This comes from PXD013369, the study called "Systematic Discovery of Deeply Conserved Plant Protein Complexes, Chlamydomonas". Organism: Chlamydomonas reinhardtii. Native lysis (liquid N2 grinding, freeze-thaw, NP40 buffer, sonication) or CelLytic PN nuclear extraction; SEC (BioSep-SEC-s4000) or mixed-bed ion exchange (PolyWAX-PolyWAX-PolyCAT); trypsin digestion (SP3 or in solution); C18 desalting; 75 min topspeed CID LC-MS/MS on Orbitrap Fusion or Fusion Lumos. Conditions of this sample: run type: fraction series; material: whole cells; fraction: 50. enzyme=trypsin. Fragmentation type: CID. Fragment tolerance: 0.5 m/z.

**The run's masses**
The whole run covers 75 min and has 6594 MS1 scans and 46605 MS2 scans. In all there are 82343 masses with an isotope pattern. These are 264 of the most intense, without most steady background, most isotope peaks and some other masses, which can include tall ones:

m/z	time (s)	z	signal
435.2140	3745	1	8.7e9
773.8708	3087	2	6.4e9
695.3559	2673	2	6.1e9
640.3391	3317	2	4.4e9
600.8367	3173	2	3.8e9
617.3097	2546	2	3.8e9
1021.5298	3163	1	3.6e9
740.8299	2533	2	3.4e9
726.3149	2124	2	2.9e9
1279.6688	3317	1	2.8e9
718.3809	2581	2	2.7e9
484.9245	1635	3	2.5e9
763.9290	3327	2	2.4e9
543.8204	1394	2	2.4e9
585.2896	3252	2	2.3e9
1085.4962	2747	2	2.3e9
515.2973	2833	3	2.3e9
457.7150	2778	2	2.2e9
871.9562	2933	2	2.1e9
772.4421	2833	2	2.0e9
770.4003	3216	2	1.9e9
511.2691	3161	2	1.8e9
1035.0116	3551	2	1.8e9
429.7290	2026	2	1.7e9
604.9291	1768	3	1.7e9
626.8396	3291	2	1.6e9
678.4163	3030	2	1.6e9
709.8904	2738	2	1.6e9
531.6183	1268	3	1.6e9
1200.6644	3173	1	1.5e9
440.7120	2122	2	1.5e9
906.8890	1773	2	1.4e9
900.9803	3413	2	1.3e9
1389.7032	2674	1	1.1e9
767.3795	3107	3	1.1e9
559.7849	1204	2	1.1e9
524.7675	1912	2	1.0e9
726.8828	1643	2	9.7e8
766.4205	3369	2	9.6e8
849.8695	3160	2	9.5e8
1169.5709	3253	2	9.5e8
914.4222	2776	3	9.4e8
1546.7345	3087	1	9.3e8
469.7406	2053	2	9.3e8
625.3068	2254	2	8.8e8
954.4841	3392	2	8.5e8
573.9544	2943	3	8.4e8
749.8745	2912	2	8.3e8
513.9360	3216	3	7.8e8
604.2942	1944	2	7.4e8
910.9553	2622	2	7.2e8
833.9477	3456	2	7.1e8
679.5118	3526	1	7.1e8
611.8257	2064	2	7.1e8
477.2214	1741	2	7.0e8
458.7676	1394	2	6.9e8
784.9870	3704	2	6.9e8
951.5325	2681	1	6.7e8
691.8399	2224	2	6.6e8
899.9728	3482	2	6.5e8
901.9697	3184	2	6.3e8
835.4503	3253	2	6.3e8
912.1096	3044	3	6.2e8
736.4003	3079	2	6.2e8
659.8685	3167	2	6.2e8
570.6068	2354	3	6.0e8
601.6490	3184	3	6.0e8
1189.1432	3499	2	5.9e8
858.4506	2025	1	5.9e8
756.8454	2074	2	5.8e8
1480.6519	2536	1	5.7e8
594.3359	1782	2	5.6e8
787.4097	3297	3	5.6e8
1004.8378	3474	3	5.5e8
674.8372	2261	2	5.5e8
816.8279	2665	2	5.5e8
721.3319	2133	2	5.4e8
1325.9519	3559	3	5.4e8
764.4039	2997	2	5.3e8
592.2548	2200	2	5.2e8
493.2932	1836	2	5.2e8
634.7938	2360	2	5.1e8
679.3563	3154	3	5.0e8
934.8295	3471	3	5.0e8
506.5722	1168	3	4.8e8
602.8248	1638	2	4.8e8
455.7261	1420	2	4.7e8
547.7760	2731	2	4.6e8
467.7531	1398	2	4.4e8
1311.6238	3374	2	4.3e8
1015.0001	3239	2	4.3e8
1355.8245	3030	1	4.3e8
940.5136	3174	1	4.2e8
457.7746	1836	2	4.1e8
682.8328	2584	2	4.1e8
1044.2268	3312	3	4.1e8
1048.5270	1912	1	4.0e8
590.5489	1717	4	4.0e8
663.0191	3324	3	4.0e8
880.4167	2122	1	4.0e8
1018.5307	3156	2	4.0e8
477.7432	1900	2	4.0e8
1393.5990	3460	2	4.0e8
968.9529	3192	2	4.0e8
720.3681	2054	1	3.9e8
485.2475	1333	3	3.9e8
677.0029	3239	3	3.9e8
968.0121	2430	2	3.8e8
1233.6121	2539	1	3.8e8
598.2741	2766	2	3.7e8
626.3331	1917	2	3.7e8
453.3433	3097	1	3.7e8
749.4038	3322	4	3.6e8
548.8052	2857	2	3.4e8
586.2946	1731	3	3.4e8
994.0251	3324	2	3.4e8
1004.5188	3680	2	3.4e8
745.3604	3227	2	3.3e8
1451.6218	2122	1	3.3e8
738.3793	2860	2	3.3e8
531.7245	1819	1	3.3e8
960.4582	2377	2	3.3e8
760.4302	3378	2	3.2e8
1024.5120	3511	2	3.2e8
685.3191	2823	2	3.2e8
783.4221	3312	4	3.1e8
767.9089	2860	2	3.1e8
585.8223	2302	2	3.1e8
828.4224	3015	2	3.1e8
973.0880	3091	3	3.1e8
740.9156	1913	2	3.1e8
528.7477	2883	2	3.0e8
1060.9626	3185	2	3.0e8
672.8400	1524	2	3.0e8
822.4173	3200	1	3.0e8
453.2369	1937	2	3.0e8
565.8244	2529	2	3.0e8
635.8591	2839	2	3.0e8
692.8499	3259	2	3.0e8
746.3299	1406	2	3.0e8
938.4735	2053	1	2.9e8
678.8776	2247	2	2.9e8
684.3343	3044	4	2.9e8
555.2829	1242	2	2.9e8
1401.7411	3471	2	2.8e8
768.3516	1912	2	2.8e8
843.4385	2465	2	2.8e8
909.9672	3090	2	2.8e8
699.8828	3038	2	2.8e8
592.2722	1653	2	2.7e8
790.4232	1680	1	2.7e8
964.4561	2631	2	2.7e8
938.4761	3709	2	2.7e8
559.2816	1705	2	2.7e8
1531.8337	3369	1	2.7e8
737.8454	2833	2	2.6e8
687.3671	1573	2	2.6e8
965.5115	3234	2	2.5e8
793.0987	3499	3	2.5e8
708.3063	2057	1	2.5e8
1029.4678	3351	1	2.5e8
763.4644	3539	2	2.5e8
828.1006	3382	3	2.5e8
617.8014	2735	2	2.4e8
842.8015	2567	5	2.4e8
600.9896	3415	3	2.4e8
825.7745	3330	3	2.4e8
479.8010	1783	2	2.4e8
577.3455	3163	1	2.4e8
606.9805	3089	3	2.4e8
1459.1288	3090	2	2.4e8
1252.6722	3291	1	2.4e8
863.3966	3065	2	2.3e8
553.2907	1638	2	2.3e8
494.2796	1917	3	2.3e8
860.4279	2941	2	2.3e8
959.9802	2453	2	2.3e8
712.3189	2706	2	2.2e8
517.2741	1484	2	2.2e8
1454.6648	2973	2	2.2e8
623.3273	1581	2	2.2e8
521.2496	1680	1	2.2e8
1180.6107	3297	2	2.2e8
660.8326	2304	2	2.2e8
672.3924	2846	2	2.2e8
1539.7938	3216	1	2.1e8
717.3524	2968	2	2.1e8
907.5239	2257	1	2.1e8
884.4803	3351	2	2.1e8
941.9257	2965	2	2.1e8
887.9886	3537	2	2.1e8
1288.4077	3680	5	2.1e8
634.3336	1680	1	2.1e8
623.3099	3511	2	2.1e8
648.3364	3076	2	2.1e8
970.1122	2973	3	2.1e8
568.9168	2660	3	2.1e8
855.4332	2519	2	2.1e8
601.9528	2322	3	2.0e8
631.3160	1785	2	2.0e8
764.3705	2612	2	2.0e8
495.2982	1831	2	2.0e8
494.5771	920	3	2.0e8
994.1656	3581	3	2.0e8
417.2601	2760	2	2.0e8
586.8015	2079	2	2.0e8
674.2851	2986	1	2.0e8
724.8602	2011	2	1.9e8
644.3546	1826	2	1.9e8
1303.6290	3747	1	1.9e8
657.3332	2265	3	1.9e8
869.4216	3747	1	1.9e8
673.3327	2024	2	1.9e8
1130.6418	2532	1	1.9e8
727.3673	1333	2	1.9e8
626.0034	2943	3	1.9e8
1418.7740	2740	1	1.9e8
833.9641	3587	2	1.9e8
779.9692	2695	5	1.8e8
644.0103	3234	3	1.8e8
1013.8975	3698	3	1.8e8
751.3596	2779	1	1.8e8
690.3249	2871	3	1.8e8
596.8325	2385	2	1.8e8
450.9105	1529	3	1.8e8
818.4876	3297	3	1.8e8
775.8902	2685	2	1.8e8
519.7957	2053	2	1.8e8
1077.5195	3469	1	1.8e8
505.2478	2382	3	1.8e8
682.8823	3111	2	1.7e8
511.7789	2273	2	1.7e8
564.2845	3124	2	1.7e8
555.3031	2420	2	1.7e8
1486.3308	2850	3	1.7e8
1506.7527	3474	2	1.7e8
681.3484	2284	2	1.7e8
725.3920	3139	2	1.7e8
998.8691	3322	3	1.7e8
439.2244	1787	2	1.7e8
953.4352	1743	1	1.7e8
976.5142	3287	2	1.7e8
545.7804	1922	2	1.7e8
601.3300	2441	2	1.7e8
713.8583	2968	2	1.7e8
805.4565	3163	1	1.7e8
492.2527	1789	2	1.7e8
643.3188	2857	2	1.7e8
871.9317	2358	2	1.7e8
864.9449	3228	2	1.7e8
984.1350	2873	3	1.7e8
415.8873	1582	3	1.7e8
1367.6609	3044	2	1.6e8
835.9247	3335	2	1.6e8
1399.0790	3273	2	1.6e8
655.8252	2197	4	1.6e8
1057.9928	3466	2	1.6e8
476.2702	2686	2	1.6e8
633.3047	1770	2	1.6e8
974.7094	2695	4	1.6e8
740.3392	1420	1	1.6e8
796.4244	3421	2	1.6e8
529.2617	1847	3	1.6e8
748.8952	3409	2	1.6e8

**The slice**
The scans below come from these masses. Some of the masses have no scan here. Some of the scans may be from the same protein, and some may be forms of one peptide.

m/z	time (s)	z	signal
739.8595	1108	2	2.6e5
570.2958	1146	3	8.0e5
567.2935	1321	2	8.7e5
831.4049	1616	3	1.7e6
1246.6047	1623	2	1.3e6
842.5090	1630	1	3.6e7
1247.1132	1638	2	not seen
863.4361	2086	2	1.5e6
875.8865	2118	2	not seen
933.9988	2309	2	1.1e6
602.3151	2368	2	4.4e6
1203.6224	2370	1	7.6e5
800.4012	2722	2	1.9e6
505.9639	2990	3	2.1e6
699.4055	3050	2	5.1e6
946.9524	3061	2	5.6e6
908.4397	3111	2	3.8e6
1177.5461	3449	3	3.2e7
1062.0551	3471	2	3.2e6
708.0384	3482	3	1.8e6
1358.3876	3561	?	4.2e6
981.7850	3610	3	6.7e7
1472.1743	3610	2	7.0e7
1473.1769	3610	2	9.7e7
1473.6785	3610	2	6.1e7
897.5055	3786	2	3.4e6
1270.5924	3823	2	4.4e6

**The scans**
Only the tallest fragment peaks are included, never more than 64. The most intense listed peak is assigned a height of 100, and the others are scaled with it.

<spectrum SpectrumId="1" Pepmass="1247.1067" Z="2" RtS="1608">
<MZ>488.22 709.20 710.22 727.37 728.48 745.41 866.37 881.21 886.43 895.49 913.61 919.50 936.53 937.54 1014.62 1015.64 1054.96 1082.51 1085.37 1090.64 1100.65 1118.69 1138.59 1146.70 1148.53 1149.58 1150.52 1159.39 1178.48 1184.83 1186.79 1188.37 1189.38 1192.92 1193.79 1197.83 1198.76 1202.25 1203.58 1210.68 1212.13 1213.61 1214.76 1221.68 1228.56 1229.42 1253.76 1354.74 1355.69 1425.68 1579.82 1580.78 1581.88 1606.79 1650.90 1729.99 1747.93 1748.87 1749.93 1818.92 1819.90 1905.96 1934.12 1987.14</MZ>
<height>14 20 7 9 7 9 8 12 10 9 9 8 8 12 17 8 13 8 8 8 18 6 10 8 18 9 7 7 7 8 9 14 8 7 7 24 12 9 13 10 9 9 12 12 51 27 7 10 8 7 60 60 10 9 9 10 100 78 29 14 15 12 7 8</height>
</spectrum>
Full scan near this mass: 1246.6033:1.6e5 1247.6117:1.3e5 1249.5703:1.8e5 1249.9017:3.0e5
Sequence: GGQAATTSAPAPGATPAAGAGAGAAAPEDK isolated at M+1 - 99%
Fragment annotation: 1747.93 y21, 1748.87 y21 iso1, 1580.78 y19 iso1, 1579.82 y19, 1014.62 y12, 1819.90 y22 iso1, 488.22 y4, 1818.92 y22, 1905.96 y23, 1221.68 b15-H2O, 1354.74 y16, 886.43 y10, 1138.59 b14, 895.49 b11-H2O, 1606.79 b20, 913.61 b11, 727.37 b9-H2O, 745.41 b9, 1650.90 y20, 1015.64 y12 iso1, 1085.37 y13, 1987.14 b26-H2O, 1355.69 y16 iso1, 1253.76 y15, 1934.12 b25, 1425.68 y17

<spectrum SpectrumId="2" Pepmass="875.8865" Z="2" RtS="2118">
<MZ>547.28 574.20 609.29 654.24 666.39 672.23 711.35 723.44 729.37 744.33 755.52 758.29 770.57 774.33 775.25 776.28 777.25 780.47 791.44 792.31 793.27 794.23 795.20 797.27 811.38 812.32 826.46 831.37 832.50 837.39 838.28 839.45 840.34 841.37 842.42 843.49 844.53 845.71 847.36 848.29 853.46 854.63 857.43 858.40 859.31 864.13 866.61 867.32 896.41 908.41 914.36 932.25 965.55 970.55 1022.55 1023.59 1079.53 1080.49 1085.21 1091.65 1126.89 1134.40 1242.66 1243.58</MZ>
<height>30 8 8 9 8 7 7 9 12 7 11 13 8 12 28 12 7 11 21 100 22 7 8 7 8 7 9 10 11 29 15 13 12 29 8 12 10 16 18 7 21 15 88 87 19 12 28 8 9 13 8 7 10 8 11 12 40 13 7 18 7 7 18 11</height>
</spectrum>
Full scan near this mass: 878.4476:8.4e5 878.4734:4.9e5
Sequence: YDETYGGGAGGGGTYGIR - 99%
Fragment annotation: 1079.53 y13, 837.39 y9, 1242.66 y14, 838.28 y9 iso1, 908.41 y10, 1080.49 y13 iso1, 758.29 a7, 843.49 b8, 729.37 b6, 1022.55 y12, 780.47 y8, 965.55 y11, 723.44 y7, 896.41 b9-H2O, 654.24 b5-H2O, 666.39 y6, 609.29 y5, 914.36 b9, 711.35 b6-H2O, 672.23 b5

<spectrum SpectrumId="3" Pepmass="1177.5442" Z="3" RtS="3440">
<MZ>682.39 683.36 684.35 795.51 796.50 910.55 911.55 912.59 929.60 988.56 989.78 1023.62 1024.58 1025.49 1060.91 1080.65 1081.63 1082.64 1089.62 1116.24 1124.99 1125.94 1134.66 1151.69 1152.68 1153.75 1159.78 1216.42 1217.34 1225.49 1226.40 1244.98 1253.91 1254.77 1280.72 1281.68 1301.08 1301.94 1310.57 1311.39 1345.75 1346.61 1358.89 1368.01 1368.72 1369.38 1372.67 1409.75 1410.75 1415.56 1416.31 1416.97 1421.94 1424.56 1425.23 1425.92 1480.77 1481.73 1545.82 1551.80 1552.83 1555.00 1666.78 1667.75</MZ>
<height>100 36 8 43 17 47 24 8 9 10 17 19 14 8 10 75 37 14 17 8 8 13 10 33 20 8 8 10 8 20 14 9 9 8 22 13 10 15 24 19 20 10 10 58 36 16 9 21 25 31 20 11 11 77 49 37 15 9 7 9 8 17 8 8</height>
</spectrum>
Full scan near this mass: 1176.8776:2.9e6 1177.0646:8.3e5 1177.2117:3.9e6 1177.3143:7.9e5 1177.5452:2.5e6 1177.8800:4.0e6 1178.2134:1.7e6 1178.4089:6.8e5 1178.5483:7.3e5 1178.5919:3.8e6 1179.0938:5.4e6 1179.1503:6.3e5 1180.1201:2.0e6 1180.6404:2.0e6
Sequence: TPSGDKTIEC(+57.02)PADTYILDAAEEAGLDLPYSC(+57.02)R isolated at M+2 - 90%
Fragment annotation: 682.39 y5, 1424.56 b27^2, 1080.65 y9, 1368.01 b26^2, 910.55 y7, 795.51 y6, 1081.63 y9 iso1, 683.36 y5 iso1, 1151.69 y10, 1310.57 b25^2, 1280.72 y11, 1409.75 y12, 1152.68 y10 iso1, 1225.49 b23^2, 1023.62 y8, 1089.62 b10, 796.50 y6 iso1, 989.78 b18^2, 1480.77 y13, 1024.58 y8 iso1, 1281.68 y11 iso1, 1421.94 y25^2, 1134.66 y10-NH3, 1060.91 b20^2, 1358.89 b26-H2O^2, 1481.73 y13 iso1, 929.60 b9, 1253.91 b24^2, 1551.80 y14, 1372.67 b13, 1667.75 y15 iso1, 1552.83 y14 iso1, 1666.78 y15, 1124.99 b21^2, 1116.24 b21-H2O^2

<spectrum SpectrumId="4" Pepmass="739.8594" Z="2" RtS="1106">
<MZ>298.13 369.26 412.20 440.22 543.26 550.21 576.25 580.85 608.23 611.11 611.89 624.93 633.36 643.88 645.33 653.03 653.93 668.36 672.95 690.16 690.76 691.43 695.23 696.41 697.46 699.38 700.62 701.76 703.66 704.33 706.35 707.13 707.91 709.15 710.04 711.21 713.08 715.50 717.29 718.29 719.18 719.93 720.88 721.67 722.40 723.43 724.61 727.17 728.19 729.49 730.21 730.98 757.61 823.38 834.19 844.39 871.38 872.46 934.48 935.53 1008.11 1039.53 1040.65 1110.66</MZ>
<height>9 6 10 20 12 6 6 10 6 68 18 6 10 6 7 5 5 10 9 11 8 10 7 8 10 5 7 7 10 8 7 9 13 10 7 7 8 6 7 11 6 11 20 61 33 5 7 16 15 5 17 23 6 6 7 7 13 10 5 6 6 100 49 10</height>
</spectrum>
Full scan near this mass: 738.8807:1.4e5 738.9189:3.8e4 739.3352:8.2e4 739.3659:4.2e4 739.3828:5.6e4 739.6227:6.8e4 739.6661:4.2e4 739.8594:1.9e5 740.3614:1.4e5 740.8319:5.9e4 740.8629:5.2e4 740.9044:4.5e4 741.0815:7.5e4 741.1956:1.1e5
Sequence: APEAAPAPEPADAGSK - 90%
Fragment annotation: 1039.53 y11, 1040.65 y11 iso1, 730.98 prec-H2O^2, 440.22 b5, 871.38 y9, 1110.66 y12, 412.20 a5, 298.13 b3, 704.33 y15^2, 645.33 y7, 608.23 b7, 369.26 b4

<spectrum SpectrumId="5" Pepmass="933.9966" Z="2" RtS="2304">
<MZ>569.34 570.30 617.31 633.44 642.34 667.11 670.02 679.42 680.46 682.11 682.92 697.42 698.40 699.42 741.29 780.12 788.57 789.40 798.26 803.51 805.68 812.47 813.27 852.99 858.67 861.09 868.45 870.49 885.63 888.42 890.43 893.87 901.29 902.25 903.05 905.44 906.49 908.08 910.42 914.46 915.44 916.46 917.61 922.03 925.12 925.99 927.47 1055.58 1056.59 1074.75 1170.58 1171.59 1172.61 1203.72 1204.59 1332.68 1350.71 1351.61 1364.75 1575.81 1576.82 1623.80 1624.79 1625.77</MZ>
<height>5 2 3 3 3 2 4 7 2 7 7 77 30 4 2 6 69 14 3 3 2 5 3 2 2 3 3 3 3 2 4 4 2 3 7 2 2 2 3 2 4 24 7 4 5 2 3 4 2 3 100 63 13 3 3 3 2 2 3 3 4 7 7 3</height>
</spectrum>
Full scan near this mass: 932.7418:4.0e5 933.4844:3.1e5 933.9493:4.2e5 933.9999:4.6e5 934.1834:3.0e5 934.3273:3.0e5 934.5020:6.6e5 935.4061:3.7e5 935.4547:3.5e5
Sequence: SGAVVDRLEGADPPALTAK - 90%
Fragment annotation: 1170.58 b12, 697.42 y7, 1171.59 b12 iso1, 698.40 y7 iso1, 679.42 y7-H2O, 812.47 y8, 1055.58 b11, 1364.75 b14, 927.47 b9, 910.42 b9-NH3, 1056.59 b11 iso1

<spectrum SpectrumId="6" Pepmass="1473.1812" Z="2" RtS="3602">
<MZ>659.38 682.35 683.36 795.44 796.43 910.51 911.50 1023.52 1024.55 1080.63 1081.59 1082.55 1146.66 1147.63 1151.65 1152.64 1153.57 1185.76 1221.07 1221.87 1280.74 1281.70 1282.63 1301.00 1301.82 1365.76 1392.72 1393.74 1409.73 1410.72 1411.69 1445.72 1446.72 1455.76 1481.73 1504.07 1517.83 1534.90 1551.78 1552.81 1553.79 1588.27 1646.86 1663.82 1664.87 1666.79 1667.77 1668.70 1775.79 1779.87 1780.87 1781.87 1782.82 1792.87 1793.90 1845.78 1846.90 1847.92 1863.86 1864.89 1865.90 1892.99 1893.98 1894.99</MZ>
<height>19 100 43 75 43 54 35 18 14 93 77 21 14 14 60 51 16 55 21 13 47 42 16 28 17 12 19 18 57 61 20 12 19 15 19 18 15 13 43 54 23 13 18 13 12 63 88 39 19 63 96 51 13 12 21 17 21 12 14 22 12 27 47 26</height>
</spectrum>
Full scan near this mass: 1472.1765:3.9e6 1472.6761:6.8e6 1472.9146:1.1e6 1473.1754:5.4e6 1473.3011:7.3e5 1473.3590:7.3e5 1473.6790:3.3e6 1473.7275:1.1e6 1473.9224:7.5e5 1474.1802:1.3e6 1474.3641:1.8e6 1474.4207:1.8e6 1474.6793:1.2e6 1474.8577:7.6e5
Sequence: TIEC(+57.02)PADTYILDAAEEAGLDLPYSC(+57.02)R isolated at M+2 - 99%
Fragment annotation: 682.35 y5, 1080.63 y9, 1081.59 y9 iso1, 795.44 y6, 1779.87 y16, 1666.79 y15, 1410.72 y12 iso1, 1151.65 y10, 1409.73 y12, 910.51 y7, 1152.64 y10 iso1, 1280.74 y11, 796.43 y6 iso1, 1551.78 y14, 683.36 y5 iso1, 1281.70 y11 iso1, 911.50 y7 iso1, 1892.99 y17, 1392.72 b12, 1393.74 b12 iso1, 1023.52 y8 or a9, 1863.86 b17, 1146.66 b10-H2O, 1663.82 b15, 1792.87 b16, 1445.72 b13-H2O, 1664.87 b15 iso1

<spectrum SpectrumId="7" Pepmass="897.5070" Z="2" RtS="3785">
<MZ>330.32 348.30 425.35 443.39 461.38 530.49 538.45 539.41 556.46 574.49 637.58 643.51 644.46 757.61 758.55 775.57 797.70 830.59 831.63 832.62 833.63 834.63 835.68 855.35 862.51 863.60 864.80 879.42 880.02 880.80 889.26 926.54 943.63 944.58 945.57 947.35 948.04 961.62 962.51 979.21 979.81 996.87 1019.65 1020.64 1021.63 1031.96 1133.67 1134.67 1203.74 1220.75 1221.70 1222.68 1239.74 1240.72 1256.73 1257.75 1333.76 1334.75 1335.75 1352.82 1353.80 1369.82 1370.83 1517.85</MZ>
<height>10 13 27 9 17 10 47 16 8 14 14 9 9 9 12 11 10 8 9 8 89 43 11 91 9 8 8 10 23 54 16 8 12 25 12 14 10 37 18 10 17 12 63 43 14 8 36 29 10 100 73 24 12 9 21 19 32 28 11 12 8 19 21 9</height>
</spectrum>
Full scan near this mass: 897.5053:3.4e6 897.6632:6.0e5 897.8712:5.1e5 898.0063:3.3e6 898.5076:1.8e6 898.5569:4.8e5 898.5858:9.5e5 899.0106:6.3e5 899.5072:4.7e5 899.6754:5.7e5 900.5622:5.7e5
Sequence: ISFLLSNWPVVLFMK - 99%
Fragment annotation: 1220.75 y10, 833.63 y7, 1221.70 y10 iso1, 1019.65 y8, 538.45 y4, 1020.64 y8 iso1, 834.63 y7 iso1, 961.62 b8, 1133.67 y9, 1333.76 y11, 1134.67 y9 iso1, 1334.75 y11 iso1, 425.35 y3, 944.58 b8-NH3, 1256.73 b11, 1257.75 b11 iso1, 1369.82 b12, 962.51 b8 iso1, 461.38 b4, 539.41 y4 iso1, 637.58 y5, 574.49 b5, 348.30 b3, 1239.74 b11-NH3, 758.55 b7-NH3, 943.63 b8-H2O, 945.57 b8-NH3 iso1, 1352.82 b12-NH3, 775.57 b7, 797.70 y13^2, 1203.74 y10-NH3, 330.32 b3-H2O, 643.51 b6-H2O, 443.39 b4-H2O, 757.61 b7-H2O, 1240.72 b11-NH3 iso1, 556.46 b5-H2O, 1353.80 b12-NH3 iso1

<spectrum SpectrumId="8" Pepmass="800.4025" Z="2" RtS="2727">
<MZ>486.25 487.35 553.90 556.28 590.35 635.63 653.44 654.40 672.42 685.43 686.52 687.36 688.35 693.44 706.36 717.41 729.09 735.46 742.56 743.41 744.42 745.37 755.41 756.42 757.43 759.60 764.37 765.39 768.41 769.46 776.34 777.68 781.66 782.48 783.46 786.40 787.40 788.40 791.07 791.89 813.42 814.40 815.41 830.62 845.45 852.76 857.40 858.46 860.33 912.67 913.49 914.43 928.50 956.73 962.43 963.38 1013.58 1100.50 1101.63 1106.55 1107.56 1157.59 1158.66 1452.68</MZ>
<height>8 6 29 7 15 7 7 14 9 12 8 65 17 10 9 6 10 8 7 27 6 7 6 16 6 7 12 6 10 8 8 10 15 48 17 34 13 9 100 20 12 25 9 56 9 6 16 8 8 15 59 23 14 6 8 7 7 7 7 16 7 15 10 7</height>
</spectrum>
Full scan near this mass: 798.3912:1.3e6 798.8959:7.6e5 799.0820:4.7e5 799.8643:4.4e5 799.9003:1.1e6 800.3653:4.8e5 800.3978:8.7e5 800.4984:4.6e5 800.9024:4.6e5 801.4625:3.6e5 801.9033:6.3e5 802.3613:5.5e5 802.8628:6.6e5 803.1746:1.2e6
Sequence: AAGELGSTVQEMLHR isolated at M+1 - 99%
Fragment annotation: 791.07 prec-H2O^2, 687.36 b8, 786.40 b9, 688.35 b8 iso1, 1157.59 y10, 787.40 b9 iso1, 685.43 y5, 813.42 y6, 764.37 y14^2, 729.09 y13^2, 768.41 b9-H2O, 1158.66 y10 iso1, 1013.58 y8, 1100.50 y9, 556.28 y4, 755.41 y14-H2O^2

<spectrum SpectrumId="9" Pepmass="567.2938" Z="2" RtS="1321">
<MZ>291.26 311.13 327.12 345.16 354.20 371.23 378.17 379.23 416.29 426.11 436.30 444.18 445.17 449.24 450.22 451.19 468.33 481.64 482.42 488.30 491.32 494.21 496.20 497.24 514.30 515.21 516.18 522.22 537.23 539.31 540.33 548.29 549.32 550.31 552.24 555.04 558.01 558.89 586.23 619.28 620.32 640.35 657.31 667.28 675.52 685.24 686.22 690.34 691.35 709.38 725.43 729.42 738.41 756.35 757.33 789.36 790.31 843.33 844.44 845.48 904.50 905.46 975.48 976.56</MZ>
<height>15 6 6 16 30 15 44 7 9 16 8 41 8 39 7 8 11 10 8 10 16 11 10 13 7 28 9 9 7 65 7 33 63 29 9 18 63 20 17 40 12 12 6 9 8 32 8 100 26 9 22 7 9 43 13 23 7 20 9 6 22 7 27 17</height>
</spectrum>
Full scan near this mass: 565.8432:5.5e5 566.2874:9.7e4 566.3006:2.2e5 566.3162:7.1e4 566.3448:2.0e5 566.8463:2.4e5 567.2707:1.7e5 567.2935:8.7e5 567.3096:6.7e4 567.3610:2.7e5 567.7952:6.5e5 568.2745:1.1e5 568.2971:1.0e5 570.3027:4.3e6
Sequence: SAADVAAVASSGK - 99%
Fragment annotation: 690.34 y8, 558.01 prec-H2O^2, 378.17 y4, 756.35 b9, 444.18 b5, 619.28 y7, 449.24 y5, 548.29 y6, 685.24 b8, 515.21 b6, 975.48 y11, 691.35 y8 iso1, 789.36 y9, 904.50 y10, 843.33 b10, 976.56 y11 iso1, 586.23 b7, 345.16 b4, 426.11 b5-H2O, 291.26 y3, 497.24 b6-H2O, 757.33 b9 iso1, 620.32 y7 iso1, 488.30 y11^2, 844.44 b10 iso1, 667.28 b8-H2O, 516.18 b6 iso1, 738.41 b9-H2O, 686.22 b8 iso1, 445.17 b5 iso1, 450.22 y5 iso1, 790.31 y9 iso1, 905.46 y10 iso1, 379.23 y4 iso1, 327.12 b4-H2O, 657.31 a8

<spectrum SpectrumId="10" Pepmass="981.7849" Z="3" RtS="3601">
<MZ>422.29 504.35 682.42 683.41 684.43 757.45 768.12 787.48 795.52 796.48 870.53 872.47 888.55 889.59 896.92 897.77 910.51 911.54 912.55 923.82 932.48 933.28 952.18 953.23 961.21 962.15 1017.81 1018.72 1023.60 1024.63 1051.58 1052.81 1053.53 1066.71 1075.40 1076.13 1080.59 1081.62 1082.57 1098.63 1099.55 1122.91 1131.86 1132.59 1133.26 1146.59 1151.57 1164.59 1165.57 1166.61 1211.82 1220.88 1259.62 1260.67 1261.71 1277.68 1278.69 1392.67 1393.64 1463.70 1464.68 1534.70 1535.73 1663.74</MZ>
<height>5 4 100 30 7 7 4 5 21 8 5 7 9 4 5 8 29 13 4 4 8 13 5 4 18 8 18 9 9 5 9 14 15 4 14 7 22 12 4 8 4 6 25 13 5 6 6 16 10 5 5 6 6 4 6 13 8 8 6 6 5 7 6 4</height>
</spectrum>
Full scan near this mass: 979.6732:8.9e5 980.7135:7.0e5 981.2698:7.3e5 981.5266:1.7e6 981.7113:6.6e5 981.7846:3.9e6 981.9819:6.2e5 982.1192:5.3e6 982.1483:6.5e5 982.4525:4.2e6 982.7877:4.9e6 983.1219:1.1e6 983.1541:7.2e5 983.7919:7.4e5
Sequence: TIEC(+57.02)PADTYILDAAEEAGLDLPYSC(+57.02)R - 99%
Fragment annotation: 682.42 y5, 683.41 y5 iso1, 910.51 y7, 1131.86 b21^2, 1080.59 y9, 795.52 y6, 1017.81 b19^2, 961.21 b18^2, 1164.59 b10, 1075.40 b20^2, 1277.68 b11, 911.54 y7 iso1, 1081.62 y9 iso1, 1165.57 b10 iso1, 1023.60 y8, 888.55 b8, 1051.58 b9, 1278.69 b11 iso1, 796.48 y6 iso1, 932.48 b17^2, 1220.88 y22^2, 1261.71 b23^2, 1146.59 b10-H2O, 1259.62 b11-H2O, 1151.57 y10, 896.92 b16^2, 870.53 b8-H2O, 952.18 b18-H2O^2, 422.29 y3, 1024.63 y8 iso1, 787.48 b7, 504.35 b4, 1663.74 b15, 889.59 b8 iso1, 1260.67 b11-H2O iso1

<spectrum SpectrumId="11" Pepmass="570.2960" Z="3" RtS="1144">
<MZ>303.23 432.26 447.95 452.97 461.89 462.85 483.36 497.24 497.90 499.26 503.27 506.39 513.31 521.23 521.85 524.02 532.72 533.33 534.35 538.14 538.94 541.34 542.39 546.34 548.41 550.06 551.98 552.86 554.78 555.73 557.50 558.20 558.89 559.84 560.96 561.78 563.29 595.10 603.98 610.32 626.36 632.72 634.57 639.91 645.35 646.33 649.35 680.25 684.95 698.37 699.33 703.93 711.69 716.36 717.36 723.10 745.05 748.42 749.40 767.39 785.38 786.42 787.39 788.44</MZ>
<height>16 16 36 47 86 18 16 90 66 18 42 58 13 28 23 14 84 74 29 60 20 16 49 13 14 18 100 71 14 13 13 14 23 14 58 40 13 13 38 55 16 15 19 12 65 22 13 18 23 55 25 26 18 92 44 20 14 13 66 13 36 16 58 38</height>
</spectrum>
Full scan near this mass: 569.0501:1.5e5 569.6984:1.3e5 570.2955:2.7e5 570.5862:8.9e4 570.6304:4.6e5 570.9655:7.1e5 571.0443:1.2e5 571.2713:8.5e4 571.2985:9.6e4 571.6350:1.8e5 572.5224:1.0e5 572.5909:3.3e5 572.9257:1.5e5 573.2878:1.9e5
Sequence: RAEVLESHAAAAAEAGR - 99%
Fragment annotation: 716.36 y8, 497.24 b9^2, 461.89 b8^2, 532.72 b10^2, 645.35 y7, 506.39 y11^2, 787.39 y9, 698.37 b6, 717.36 y8 iso1, 503.27 y5, 603.98 b12^2, 788.44 y9 iso1, 785.38 b7, 703.93 b14^2, 699.33 b6 iso1, 646.33 y7 iso1, 303.23 y3, 541.34 a5, 432.26 y4, 786.42 b7 iso1, 767.39 b7-H2O

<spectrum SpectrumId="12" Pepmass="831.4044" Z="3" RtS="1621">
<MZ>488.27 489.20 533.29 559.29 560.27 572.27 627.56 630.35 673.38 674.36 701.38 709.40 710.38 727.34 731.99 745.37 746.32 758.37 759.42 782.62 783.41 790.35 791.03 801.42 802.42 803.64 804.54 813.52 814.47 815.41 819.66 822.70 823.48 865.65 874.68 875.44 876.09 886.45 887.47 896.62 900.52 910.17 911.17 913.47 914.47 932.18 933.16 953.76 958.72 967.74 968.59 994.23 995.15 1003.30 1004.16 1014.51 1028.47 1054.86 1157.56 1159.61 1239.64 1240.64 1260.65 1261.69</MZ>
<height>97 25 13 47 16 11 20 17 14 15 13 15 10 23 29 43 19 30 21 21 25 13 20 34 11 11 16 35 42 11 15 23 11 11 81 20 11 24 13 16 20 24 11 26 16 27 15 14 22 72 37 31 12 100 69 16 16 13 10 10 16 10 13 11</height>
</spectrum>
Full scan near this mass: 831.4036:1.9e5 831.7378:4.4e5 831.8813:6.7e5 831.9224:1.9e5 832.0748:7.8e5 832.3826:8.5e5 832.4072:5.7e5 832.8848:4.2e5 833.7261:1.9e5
Sequence: GGQAATTSAPAPGATPAAGAGAGAAAPEDK - 90%
Fragment annotation: 1003.30 b26^2, 488.27 y4, 874.68 y21^2, 967.74 b25^2, 559.29 y5, 745.37 b9, 814.47 a10, 994.23 b26-H2O^2, 758.37 y8, 932.18 b24^2, 913.47 b11, 489.20 y4 iso1, 910.17 y22^2, 886.45 y10, 727.34 b9-H2O, 627.56 y15^2, 746.32 b9 iso1, 630.35 y6, 1014.51 y12, 560.27 y5 iso1, 896.62 b23^2, 1239.64 b15, 914.47 b11 iso1, 674.36 b8, 953.76 y23^2, 701.38 y7, 887.47 y10 iso1, 1054.86 y25^2, 790.35 y19^2, 1240.64 b15 iso1

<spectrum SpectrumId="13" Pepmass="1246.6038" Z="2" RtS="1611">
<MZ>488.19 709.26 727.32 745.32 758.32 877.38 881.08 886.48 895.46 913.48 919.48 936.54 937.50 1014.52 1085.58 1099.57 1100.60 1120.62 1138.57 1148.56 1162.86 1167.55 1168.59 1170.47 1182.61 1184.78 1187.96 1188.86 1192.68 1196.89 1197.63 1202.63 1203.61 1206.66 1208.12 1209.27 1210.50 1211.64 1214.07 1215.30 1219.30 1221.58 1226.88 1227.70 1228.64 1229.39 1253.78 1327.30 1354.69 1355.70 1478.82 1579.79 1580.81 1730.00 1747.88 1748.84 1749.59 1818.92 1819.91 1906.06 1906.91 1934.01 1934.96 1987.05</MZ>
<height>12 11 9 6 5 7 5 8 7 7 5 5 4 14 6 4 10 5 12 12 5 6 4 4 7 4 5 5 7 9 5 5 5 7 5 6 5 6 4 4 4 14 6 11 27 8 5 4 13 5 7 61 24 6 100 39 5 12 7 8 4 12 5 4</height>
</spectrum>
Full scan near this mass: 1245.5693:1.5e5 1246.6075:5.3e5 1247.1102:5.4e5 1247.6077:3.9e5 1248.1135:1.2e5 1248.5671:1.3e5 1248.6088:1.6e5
Same neutral mass as scan 12, in a different charge state and at about the same time. Recurring here: that scan's b9, b11, y4, y8, y10 and y12.
Sequence: GGQAATTSAPAPGATPAAGAGAGAAAPEDK - 90%
Fragment annotation: 1747.88 y21, 1579.79 y19, 1748.84 y21 iso1, 1580.81 y19 iso1, 1014.52 y12, 1221.58 b15-H2O, 1354.69 y16, 1818.92 y22, 1934.01 b25, 1138.57 b14, 488.19 y4, 727.32 b9-H2O, 1906.06 y23, 886.48 y10, 913.48 b11, 1478.82 b18, 895.46 b11-H2O, 1819.91 y22 iso1, 745.32 b9, 1730.00 y21-H2O, 1211.64 a15, 1085.58 y13, 1355.70 y16 iso1, 1934.96 b25 iso1, 1253.78 y15, 758.32 y8, 1120.62 b14-H2O, 1987.05 b26-H2O, 1906.91 y23 iso1

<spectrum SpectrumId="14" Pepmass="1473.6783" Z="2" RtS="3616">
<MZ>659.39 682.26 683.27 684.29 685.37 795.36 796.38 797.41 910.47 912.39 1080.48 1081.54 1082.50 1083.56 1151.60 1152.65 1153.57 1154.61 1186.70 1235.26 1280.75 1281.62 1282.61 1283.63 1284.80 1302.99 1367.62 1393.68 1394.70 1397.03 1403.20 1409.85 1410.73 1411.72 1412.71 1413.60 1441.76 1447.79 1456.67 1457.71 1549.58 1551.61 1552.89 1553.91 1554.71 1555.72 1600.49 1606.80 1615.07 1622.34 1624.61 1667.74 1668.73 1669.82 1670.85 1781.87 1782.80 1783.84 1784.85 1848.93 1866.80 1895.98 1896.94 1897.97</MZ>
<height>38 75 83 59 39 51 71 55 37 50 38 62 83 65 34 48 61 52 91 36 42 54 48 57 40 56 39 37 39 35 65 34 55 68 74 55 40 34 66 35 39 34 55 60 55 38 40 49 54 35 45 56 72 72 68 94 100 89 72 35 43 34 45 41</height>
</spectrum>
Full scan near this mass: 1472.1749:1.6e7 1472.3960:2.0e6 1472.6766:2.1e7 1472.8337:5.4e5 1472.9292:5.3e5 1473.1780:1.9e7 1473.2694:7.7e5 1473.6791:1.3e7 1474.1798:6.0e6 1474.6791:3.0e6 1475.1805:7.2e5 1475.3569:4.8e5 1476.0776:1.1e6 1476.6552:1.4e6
Sequence: TIEC(+57.02)PADTYILDAAEEAGLDLPYSC(+57.02)R isolated at M+3 - 90%
Fragment annotation: 682.26 y5, 795.36 y6, 1280.75 y11, 1080.48 y9, 910.47 y7, 1151.60 y10, 1409.85 y12, 1551.61 y14

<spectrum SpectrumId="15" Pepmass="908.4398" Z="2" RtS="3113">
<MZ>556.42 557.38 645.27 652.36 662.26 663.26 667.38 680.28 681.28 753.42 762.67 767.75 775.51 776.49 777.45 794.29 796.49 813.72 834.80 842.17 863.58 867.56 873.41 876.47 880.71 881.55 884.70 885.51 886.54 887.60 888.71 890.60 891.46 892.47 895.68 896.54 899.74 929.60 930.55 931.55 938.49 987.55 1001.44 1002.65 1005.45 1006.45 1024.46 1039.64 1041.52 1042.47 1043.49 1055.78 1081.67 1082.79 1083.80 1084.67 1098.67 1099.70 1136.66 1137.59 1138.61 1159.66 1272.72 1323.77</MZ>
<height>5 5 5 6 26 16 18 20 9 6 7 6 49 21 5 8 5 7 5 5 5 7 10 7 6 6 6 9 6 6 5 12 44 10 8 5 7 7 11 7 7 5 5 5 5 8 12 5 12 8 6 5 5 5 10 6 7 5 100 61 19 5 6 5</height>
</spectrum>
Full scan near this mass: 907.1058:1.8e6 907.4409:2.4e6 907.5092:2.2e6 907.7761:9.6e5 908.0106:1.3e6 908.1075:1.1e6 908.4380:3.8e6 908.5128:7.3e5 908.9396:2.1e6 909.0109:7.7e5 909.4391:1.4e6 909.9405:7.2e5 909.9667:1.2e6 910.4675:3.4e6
Sequence: EYSNWPTYPQLYVR - 99%
Fragment annotation: 1136.66 y9, 1137.59 y9 iso1, 775.51 y6, 662.26 b5-H2O, 776.49 y6 iso1, 680.28 b5, 1041.52 b8, 1024.46 b8-NH3, 681.28 b5 iso1, 1042.47 b8 iso1, 938.49 y7, 652.36 a5, 1039.64 y8

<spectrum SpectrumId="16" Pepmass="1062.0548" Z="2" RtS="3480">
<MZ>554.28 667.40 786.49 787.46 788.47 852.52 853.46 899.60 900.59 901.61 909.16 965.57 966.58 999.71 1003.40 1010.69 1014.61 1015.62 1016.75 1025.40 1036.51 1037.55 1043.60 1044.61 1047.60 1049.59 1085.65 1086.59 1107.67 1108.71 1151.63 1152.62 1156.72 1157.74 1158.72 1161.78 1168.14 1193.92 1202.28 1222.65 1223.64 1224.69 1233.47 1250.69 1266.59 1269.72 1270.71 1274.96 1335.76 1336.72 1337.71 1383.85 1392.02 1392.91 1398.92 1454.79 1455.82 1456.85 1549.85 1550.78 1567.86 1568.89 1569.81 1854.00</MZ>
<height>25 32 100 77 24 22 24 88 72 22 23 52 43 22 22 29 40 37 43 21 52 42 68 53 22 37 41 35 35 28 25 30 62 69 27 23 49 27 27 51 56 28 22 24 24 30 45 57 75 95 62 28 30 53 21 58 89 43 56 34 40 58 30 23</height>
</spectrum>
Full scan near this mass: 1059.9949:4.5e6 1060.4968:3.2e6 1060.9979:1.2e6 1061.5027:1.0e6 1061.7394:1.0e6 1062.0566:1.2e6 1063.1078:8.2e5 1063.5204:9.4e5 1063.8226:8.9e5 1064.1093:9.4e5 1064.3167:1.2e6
Sequence: HMDAVLGQLAADLPGLAC(+57.02)LR isolated at M+2 - 90%
Fragment annotation: 786.49 y7, 899.60 y8, 1335.76 b13, 1156.72 y11, 1454.79 y14, 1036.51 b10, 965.57 b9, 1222.65 b12, 1037.55 b10 iso1, 1085.65 y10, 1014.61 y9, 1567.86 y15, 1107.67 b11, 1086.59 y10 iso1, 667.40 b6, 1269.72 y12, 1108.71 b11 iso1, 554.28 b5, 852.52 b8

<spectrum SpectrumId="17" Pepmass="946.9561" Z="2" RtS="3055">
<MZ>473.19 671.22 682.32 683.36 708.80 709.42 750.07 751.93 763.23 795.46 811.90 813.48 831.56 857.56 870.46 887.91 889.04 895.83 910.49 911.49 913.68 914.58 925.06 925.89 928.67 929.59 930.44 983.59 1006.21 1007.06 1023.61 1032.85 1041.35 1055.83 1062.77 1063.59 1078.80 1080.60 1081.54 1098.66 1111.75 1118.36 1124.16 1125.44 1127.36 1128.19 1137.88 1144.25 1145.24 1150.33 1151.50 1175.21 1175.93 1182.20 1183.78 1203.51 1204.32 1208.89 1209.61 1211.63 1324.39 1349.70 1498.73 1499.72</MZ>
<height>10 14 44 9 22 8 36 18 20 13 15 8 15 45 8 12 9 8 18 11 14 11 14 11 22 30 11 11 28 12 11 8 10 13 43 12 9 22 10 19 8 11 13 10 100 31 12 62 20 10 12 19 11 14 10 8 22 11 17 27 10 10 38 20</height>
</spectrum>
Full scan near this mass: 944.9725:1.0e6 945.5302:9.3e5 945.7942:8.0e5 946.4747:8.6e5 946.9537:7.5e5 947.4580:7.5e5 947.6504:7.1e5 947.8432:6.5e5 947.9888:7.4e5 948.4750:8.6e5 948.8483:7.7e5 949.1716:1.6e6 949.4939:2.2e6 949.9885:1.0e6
Against scan 10, this peptide measures about 1050.44 Da lighter. The peaks in common include scan 10's y5, y6, y7, y8, y9 and y10.
Sequence: ILDAAEEAGLDLPYSC(+57.02)R - 90%
Fragment annotation: 682.32 y5, 1211.63 b12, 1080.60 y9, 1098.66 b11, 910.49 y7, 795.46 y6, 1151.50 y10, 1023.61 y8, 983.59 b10, 911.49 y7 iso1, 1081.54 y9 iso1, 683.36 y5 iso1, 870.46 b9, 813.48 b8

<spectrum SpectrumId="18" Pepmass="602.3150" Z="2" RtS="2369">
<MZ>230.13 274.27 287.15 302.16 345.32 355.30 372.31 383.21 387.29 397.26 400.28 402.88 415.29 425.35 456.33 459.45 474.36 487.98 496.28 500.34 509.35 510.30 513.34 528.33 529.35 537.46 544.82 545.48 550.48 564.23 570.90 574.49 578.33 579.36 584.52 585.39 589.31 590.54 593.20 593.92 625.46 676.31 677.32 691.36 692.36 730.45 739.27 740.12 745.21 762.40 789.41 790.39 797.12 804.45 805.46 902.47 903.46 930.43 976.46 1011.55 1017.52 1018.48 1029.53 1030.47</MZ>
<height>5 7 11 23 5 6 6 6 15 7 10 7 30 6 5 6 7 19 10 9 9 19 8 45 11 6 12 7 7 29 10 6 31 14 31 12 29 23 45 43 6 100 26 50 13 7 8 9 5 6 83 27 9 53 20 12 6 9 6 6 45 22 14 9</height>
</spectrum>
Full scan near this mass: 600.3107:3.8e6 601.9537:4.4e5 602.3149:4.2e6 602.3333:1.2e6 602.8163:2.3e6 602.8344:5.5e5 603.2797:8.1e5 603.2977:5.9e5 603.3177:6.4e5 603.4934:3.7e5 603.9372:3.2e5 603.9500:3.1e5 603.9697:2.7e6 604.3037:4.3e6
Sequence: SVDILSDEAVR - 99%
Fragment annotation: 676.31 y6, 789.41 y7, 593.20 prec-H2O^2, 1017.52 y9, 528.33 b5, 415.29 b4, 589.31 y5, 790.39 y7 iso1, 677.32 y6 iso1, 302.16 b3, 1018.48 y9 iso1, 510.30 b5-H2O, 387.29 a4, 1029.53 b10, 902.47 y8, 529.35 b5 iso1, 500.34 a5 or y9-H2O^2, 509.35 y9^2, 1030.47 b10 iso1, 930.43 b9, 730.45 b7, 474.36 y4, 397.26 b4-H2O, 1011.55 b10-H2O, 903.46 y8 iso1, 456.33 y4-H2O, 345.32 y3

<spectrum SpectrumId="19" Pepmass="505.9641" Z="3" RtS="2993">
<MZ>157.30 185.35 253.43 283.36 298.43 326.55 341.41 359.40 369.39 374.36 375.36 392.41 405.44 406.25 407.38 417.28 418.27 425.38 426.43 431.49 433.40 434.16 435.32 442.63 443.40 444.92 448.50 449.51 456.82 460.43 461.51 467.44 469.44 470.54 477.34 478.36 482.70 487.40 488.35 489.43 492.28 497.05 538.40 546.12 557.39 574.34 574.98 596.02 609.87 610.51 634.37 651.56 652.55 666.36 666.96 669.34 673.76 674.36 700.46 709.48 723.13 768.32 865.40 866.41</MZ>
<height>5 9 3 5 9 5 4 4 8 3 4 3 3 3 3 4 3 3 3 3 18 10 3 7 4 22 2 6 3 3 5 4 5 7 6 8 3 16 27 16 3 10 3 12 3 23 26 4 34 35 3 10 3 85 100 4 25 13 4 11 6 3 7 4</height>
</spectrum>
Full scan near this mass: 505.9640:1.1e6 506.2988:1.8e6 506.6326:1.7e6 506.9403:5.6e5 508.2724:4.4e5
Sequence: ALLAGPKPVMLFMK - 99%
Fragment annotation: 666.36 y12^2, 609.87 y11^2, 574.34 y10^2, 444.92 y12^3, 433.40 y7^2, 546.12 y9^2, 651.56 b7, 185.35 b2 or b4^2, 298.43 b3, 369.39 b4, 723.13 y13^2, 157.30 a2, 669.34 y5, 652.55 b7 iso1, 426.43 b5, 538.40 y4, 425.38 y3

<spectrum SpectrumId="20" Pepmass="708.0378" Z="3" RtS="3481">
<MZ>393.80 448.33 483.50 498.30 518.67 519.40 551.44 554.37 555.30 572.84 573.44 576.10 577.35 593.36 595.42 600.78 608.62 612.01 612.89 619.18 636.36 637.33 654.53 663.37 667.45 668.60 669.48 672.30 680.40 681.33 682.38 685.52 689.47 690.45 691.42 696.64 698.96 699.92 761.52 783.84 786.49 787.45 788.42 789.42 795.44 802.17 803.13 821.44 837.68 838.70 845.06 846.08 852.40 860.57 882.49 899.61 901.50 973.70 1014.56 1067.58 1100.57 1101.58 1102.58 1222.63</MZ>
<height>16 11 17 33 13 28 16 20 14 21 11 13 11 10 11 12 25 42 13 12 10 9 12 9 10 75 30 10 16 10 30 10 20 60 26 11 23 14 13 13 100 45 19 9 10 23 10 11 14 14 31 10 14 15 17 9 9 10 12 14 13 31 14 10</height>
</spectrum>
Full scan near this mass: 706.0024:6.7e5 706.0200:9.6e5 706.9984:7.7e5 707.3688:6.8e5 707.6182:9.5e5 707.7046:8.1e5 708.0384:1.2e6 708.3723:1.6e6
Sequence: HMDAVLGQLAADLPGLAC(+57.02)LR isolated at M+1 - 99%
Fragment annotation: 786.49 y7, 668.60 b13^2, 690.45 y13-H2O^2, 787.45 y7 iso1, 612.01 b12^2, 519.40 y4, 802.17 b16^2, 554.37 b5 or b11^2, 689.47 y6, 483.50 b9^2, 837.68 b17^2, 852.40 b8, 1014.56 y9, 448.33 y3, 667.45 b6, 1222.63 b12, 899.61 y8

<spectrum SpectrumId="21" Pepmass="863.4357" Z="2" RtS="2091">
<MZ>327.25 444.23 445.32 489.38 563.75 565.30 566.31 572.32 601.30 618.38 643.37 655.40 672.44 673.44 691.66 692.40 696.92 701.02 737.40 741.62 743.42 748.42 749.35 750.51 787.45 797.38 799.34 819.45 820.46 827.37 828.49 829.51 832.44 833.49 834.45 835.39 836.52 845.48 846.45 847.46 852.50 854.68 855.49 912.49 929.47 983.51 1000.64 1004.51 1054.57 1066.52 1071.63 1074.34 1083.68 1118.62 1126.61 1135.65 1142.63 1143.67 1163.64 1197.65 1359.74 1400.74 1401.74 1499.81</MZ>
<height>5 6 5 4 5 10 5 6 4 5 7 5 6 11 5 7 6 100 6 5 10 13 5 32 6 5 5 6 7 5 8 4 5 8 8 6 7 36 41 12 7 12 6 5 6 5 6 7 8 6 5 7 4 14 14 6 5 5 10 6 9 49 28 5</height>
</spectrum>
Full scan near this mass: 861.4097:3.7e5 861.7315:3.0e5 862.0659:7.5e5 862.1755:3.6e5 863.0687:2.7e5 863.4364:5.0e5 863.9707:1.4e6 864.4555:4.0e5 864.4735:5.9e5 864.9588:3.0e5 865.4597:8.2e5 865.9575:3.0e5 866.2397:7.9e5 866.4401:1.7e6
Sequence: AAGGGGAAAAAAAADAGGAAVAR - 90%
Fragment annotation: 854.68 prec-H2O^2, 929.47 y11, 1000.64 y12, 672.44 y8, 787.45 y9, 912.49 y11-NH3, 983.51 y12-NH3, 327.25 y3-H2O, 1071.63 y13, 797.38 b12, 1142.63 y14, 601.30 y7

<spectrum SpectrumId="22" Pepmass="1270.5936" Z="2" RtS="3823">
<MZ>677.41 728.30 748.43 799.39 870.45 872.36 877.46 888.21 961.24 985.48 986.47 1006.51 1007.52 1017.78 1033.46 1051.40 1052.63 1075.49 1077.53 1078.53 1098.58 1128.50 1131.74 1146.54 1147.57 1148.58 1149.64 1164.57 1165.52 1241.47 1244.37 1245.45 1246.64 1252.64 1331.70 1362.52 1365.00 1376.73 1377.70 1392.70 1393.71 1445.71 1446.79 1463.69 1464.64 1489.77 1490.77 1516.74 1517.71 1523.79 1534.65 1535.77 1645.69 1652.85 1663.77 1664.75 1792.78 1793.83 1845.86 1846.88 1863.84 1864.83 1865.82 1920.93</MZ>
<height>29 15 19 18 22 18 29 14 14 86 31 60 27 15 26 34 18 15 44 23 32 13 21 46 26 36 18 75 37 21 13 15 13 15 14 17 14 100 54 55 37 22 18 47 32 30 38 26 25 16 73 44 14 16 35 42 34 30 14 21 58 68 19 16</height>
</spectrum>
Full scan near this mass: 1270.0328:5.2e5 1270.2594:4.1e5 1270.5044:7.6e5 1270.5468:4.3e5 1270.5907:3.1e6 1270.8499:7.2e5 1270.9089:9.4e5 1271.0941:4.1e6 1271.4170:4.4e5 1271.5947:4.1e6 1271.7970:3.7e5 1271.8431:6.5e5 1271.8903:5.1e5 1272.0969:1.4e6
Compared with scan 10, this peptide measures about 403.16 Da lighter. Shared peaks include scan 10's b9, b10 and b15. Shifted by that mass: that scan's y9 to 677.41 (y6 here), y10 to 748.43 (y7 here).
Sequence: TIEC(+57.02)PADTYILDAAEEAGLDLPY - 90%
Fragment annotation: 1376.73 y13, 1164.57 b10, 1534.65 b14, 1864.83 b17 iso1, 1006.51 y9, 1863.84 b17, 1392.70 b12, 1377.70 y13 iso1, 1463.69 b13, 1146.54 b10-H2O, 1535.77 b14 iso1, 1077.53 y10, 1664.75 b15 iso1, 1393.71 b12 iso1, 1165.52 b10 iso1, 1148.58 y11, 1663.77 b15, 1051.40 b9, 1792.78 b16, 1464.64 b13 iso1, 1793.83 b16 iso1, 1489.77 y14, 677.41 y6, 877.46 y8, 1007.52 y9 iso1, 1516.74 b14-H2O, 1033.46 b9-H2O, 1147.57 b10-H2O iso1, 1517.71 b14-H2O iso1, 1078.53 y10 iso1, 1445.71 b13-H2O, 870.45 b8-H2O, 748.43 y7, 1149.64 y11 iso1, 1446.79 b13-H2O iso1, 1920.93 b18, 1652.85 y15, 1645.69 b15-H2O, 1845.86 b17-H2O

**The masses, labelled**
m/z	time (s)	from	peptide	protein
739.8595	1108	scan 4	APEAAPAPEPADAGSK	Uncharacterized protein (A0A2K3DFK4)
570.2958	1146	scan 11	RAEVLESHAAAAAEAGR	Uncharacterized protein (A0A2K3DFK4)
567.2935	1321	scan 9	SAADVAAVASSGK	Thioredoxin domain-containing protein (A0A2K3DV02)
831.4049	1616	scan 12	GGQAATTSAPAPGATPAAGAGAGAAAPEDK	Thioredoxin domain-containing protein (A0A2K3DV02)
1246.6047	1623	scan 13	GGQAATTSAPAPGATPAAGAGAGAAAPEDK	Thioredoxin domain-containing protein (A0A2K3DV02)
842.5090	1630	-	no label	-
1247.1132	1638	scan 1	GGQAATTSAPAPGATPAAGAGAGAAAPEDK isolated at M+1	Thioredoxin domain-containing protein (A0A2K3DV02)
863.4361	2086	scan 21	AAGGGGAAAAAAAADAGGAAVAR	Uncharacterized protein (A0A2K3DFK4)
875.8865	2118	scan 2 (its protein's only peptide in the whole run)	YDETYGGGAGGGGTYGIR	F-box domain-containing protein (A0A2K3DC18) (rests on one peptide)
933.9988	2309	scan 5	SGAVVDRLEGADPPALTAK	Thioredoxin domain-containing protein (A0A2K3DV02)
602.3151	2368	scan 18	SVDILSDEAVR	Thioredoxin domain-containing protein (A0A2K3DV02)
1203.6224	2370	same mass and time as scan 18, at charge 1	SVDILSDEAVR	Thioredoxin domain-containing protein (A0A2K3DV02)
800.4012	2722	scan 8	AAGELGSTVQEMLHR isolated at M+1	Thioredoxin domain-containing protein (A0A2K3DV02)
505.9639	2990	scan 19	ALLAGPKPVMLFMK	Thioredoxin domain-containing protein (A0A2K3DV02)
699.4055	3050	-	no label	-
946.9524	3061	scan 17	ILDAAEEAGLDLPYSC(+57.02)R	PETF
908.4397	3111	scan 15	EYSNWPTYPQLYVR	Thioredoxin domain-containing protein (A0A2K3DV02)
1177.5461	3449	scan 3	TPSGDKTIEC(+57.02)PADTYILDAAEEAGLDLPYSC(+57.02)R isolated at M+2	PETF
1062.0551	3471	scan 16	HMDAVLGQLAADLPGLAC(+57.02)LR isolated at M+2	Thioredoxin domain-containing protein (A0A2K3DV02)
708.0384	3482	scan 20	HMDAVLGQLAADLPGLAC(+57.02)LR isolated at M+1	Thioredoxin domain-containing protein (A0A2K3DV02)
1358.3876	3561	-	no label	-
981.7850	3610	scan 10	TIEC(+57.02)PADTYILDAAEEAGLDLPYSC(+57.02)R	PETF
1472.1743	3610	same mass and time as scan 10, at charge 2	TIEC(+57.02)PADTYILDAAEEAGLDLPYSC(+57.02)R	PETF
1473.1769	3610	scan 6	TIEC(+57.02)PADTYILDAAEEAGLDLPYSC(+57.02)R isolated at M+2	PETF
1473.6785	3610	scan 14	TIEC(+57.02)PADTYILDAAEEAGLDLPYSC(+57.02)R isolated at M+3	PETF
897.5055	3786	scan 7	ISFLLSNWPVVLFMK	Thioredoxin domain-containing protein (A0A2K3DV02)
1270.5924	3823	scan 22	TIEC(+57.02)PADTYILDAAEEAGLDLPY	PETF

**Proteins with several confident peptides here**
- Scans 1, 5, 7, 8, 9, 12, 13, 15, 16, 18, 19 and 20: 9 peptides of Thioredoxin domain-containing protein (CHLRE_04g232602v5, A0A2K3DV02). These scans cover residues 8-20, 36-55, 81-99, 106-135, 142-156, 183-193, 287-300, 342-355 and 370-384 of its 388 residues.
- Scans 3, 6, 10, 14, 17 and 22: 4 peptides of Ferredoxin, chloroplastic (PETF, P07839). These scans cover residues 39-70 of its 126 residues.
- Scans 4, 11 and 21: 3 peptides of Uncharacterized protein (CHLRE_09g410300v5, A0A2K3DFK4). These scans cover residues 78-93, 988-1010 and 1752-1768 of its 2132 residues.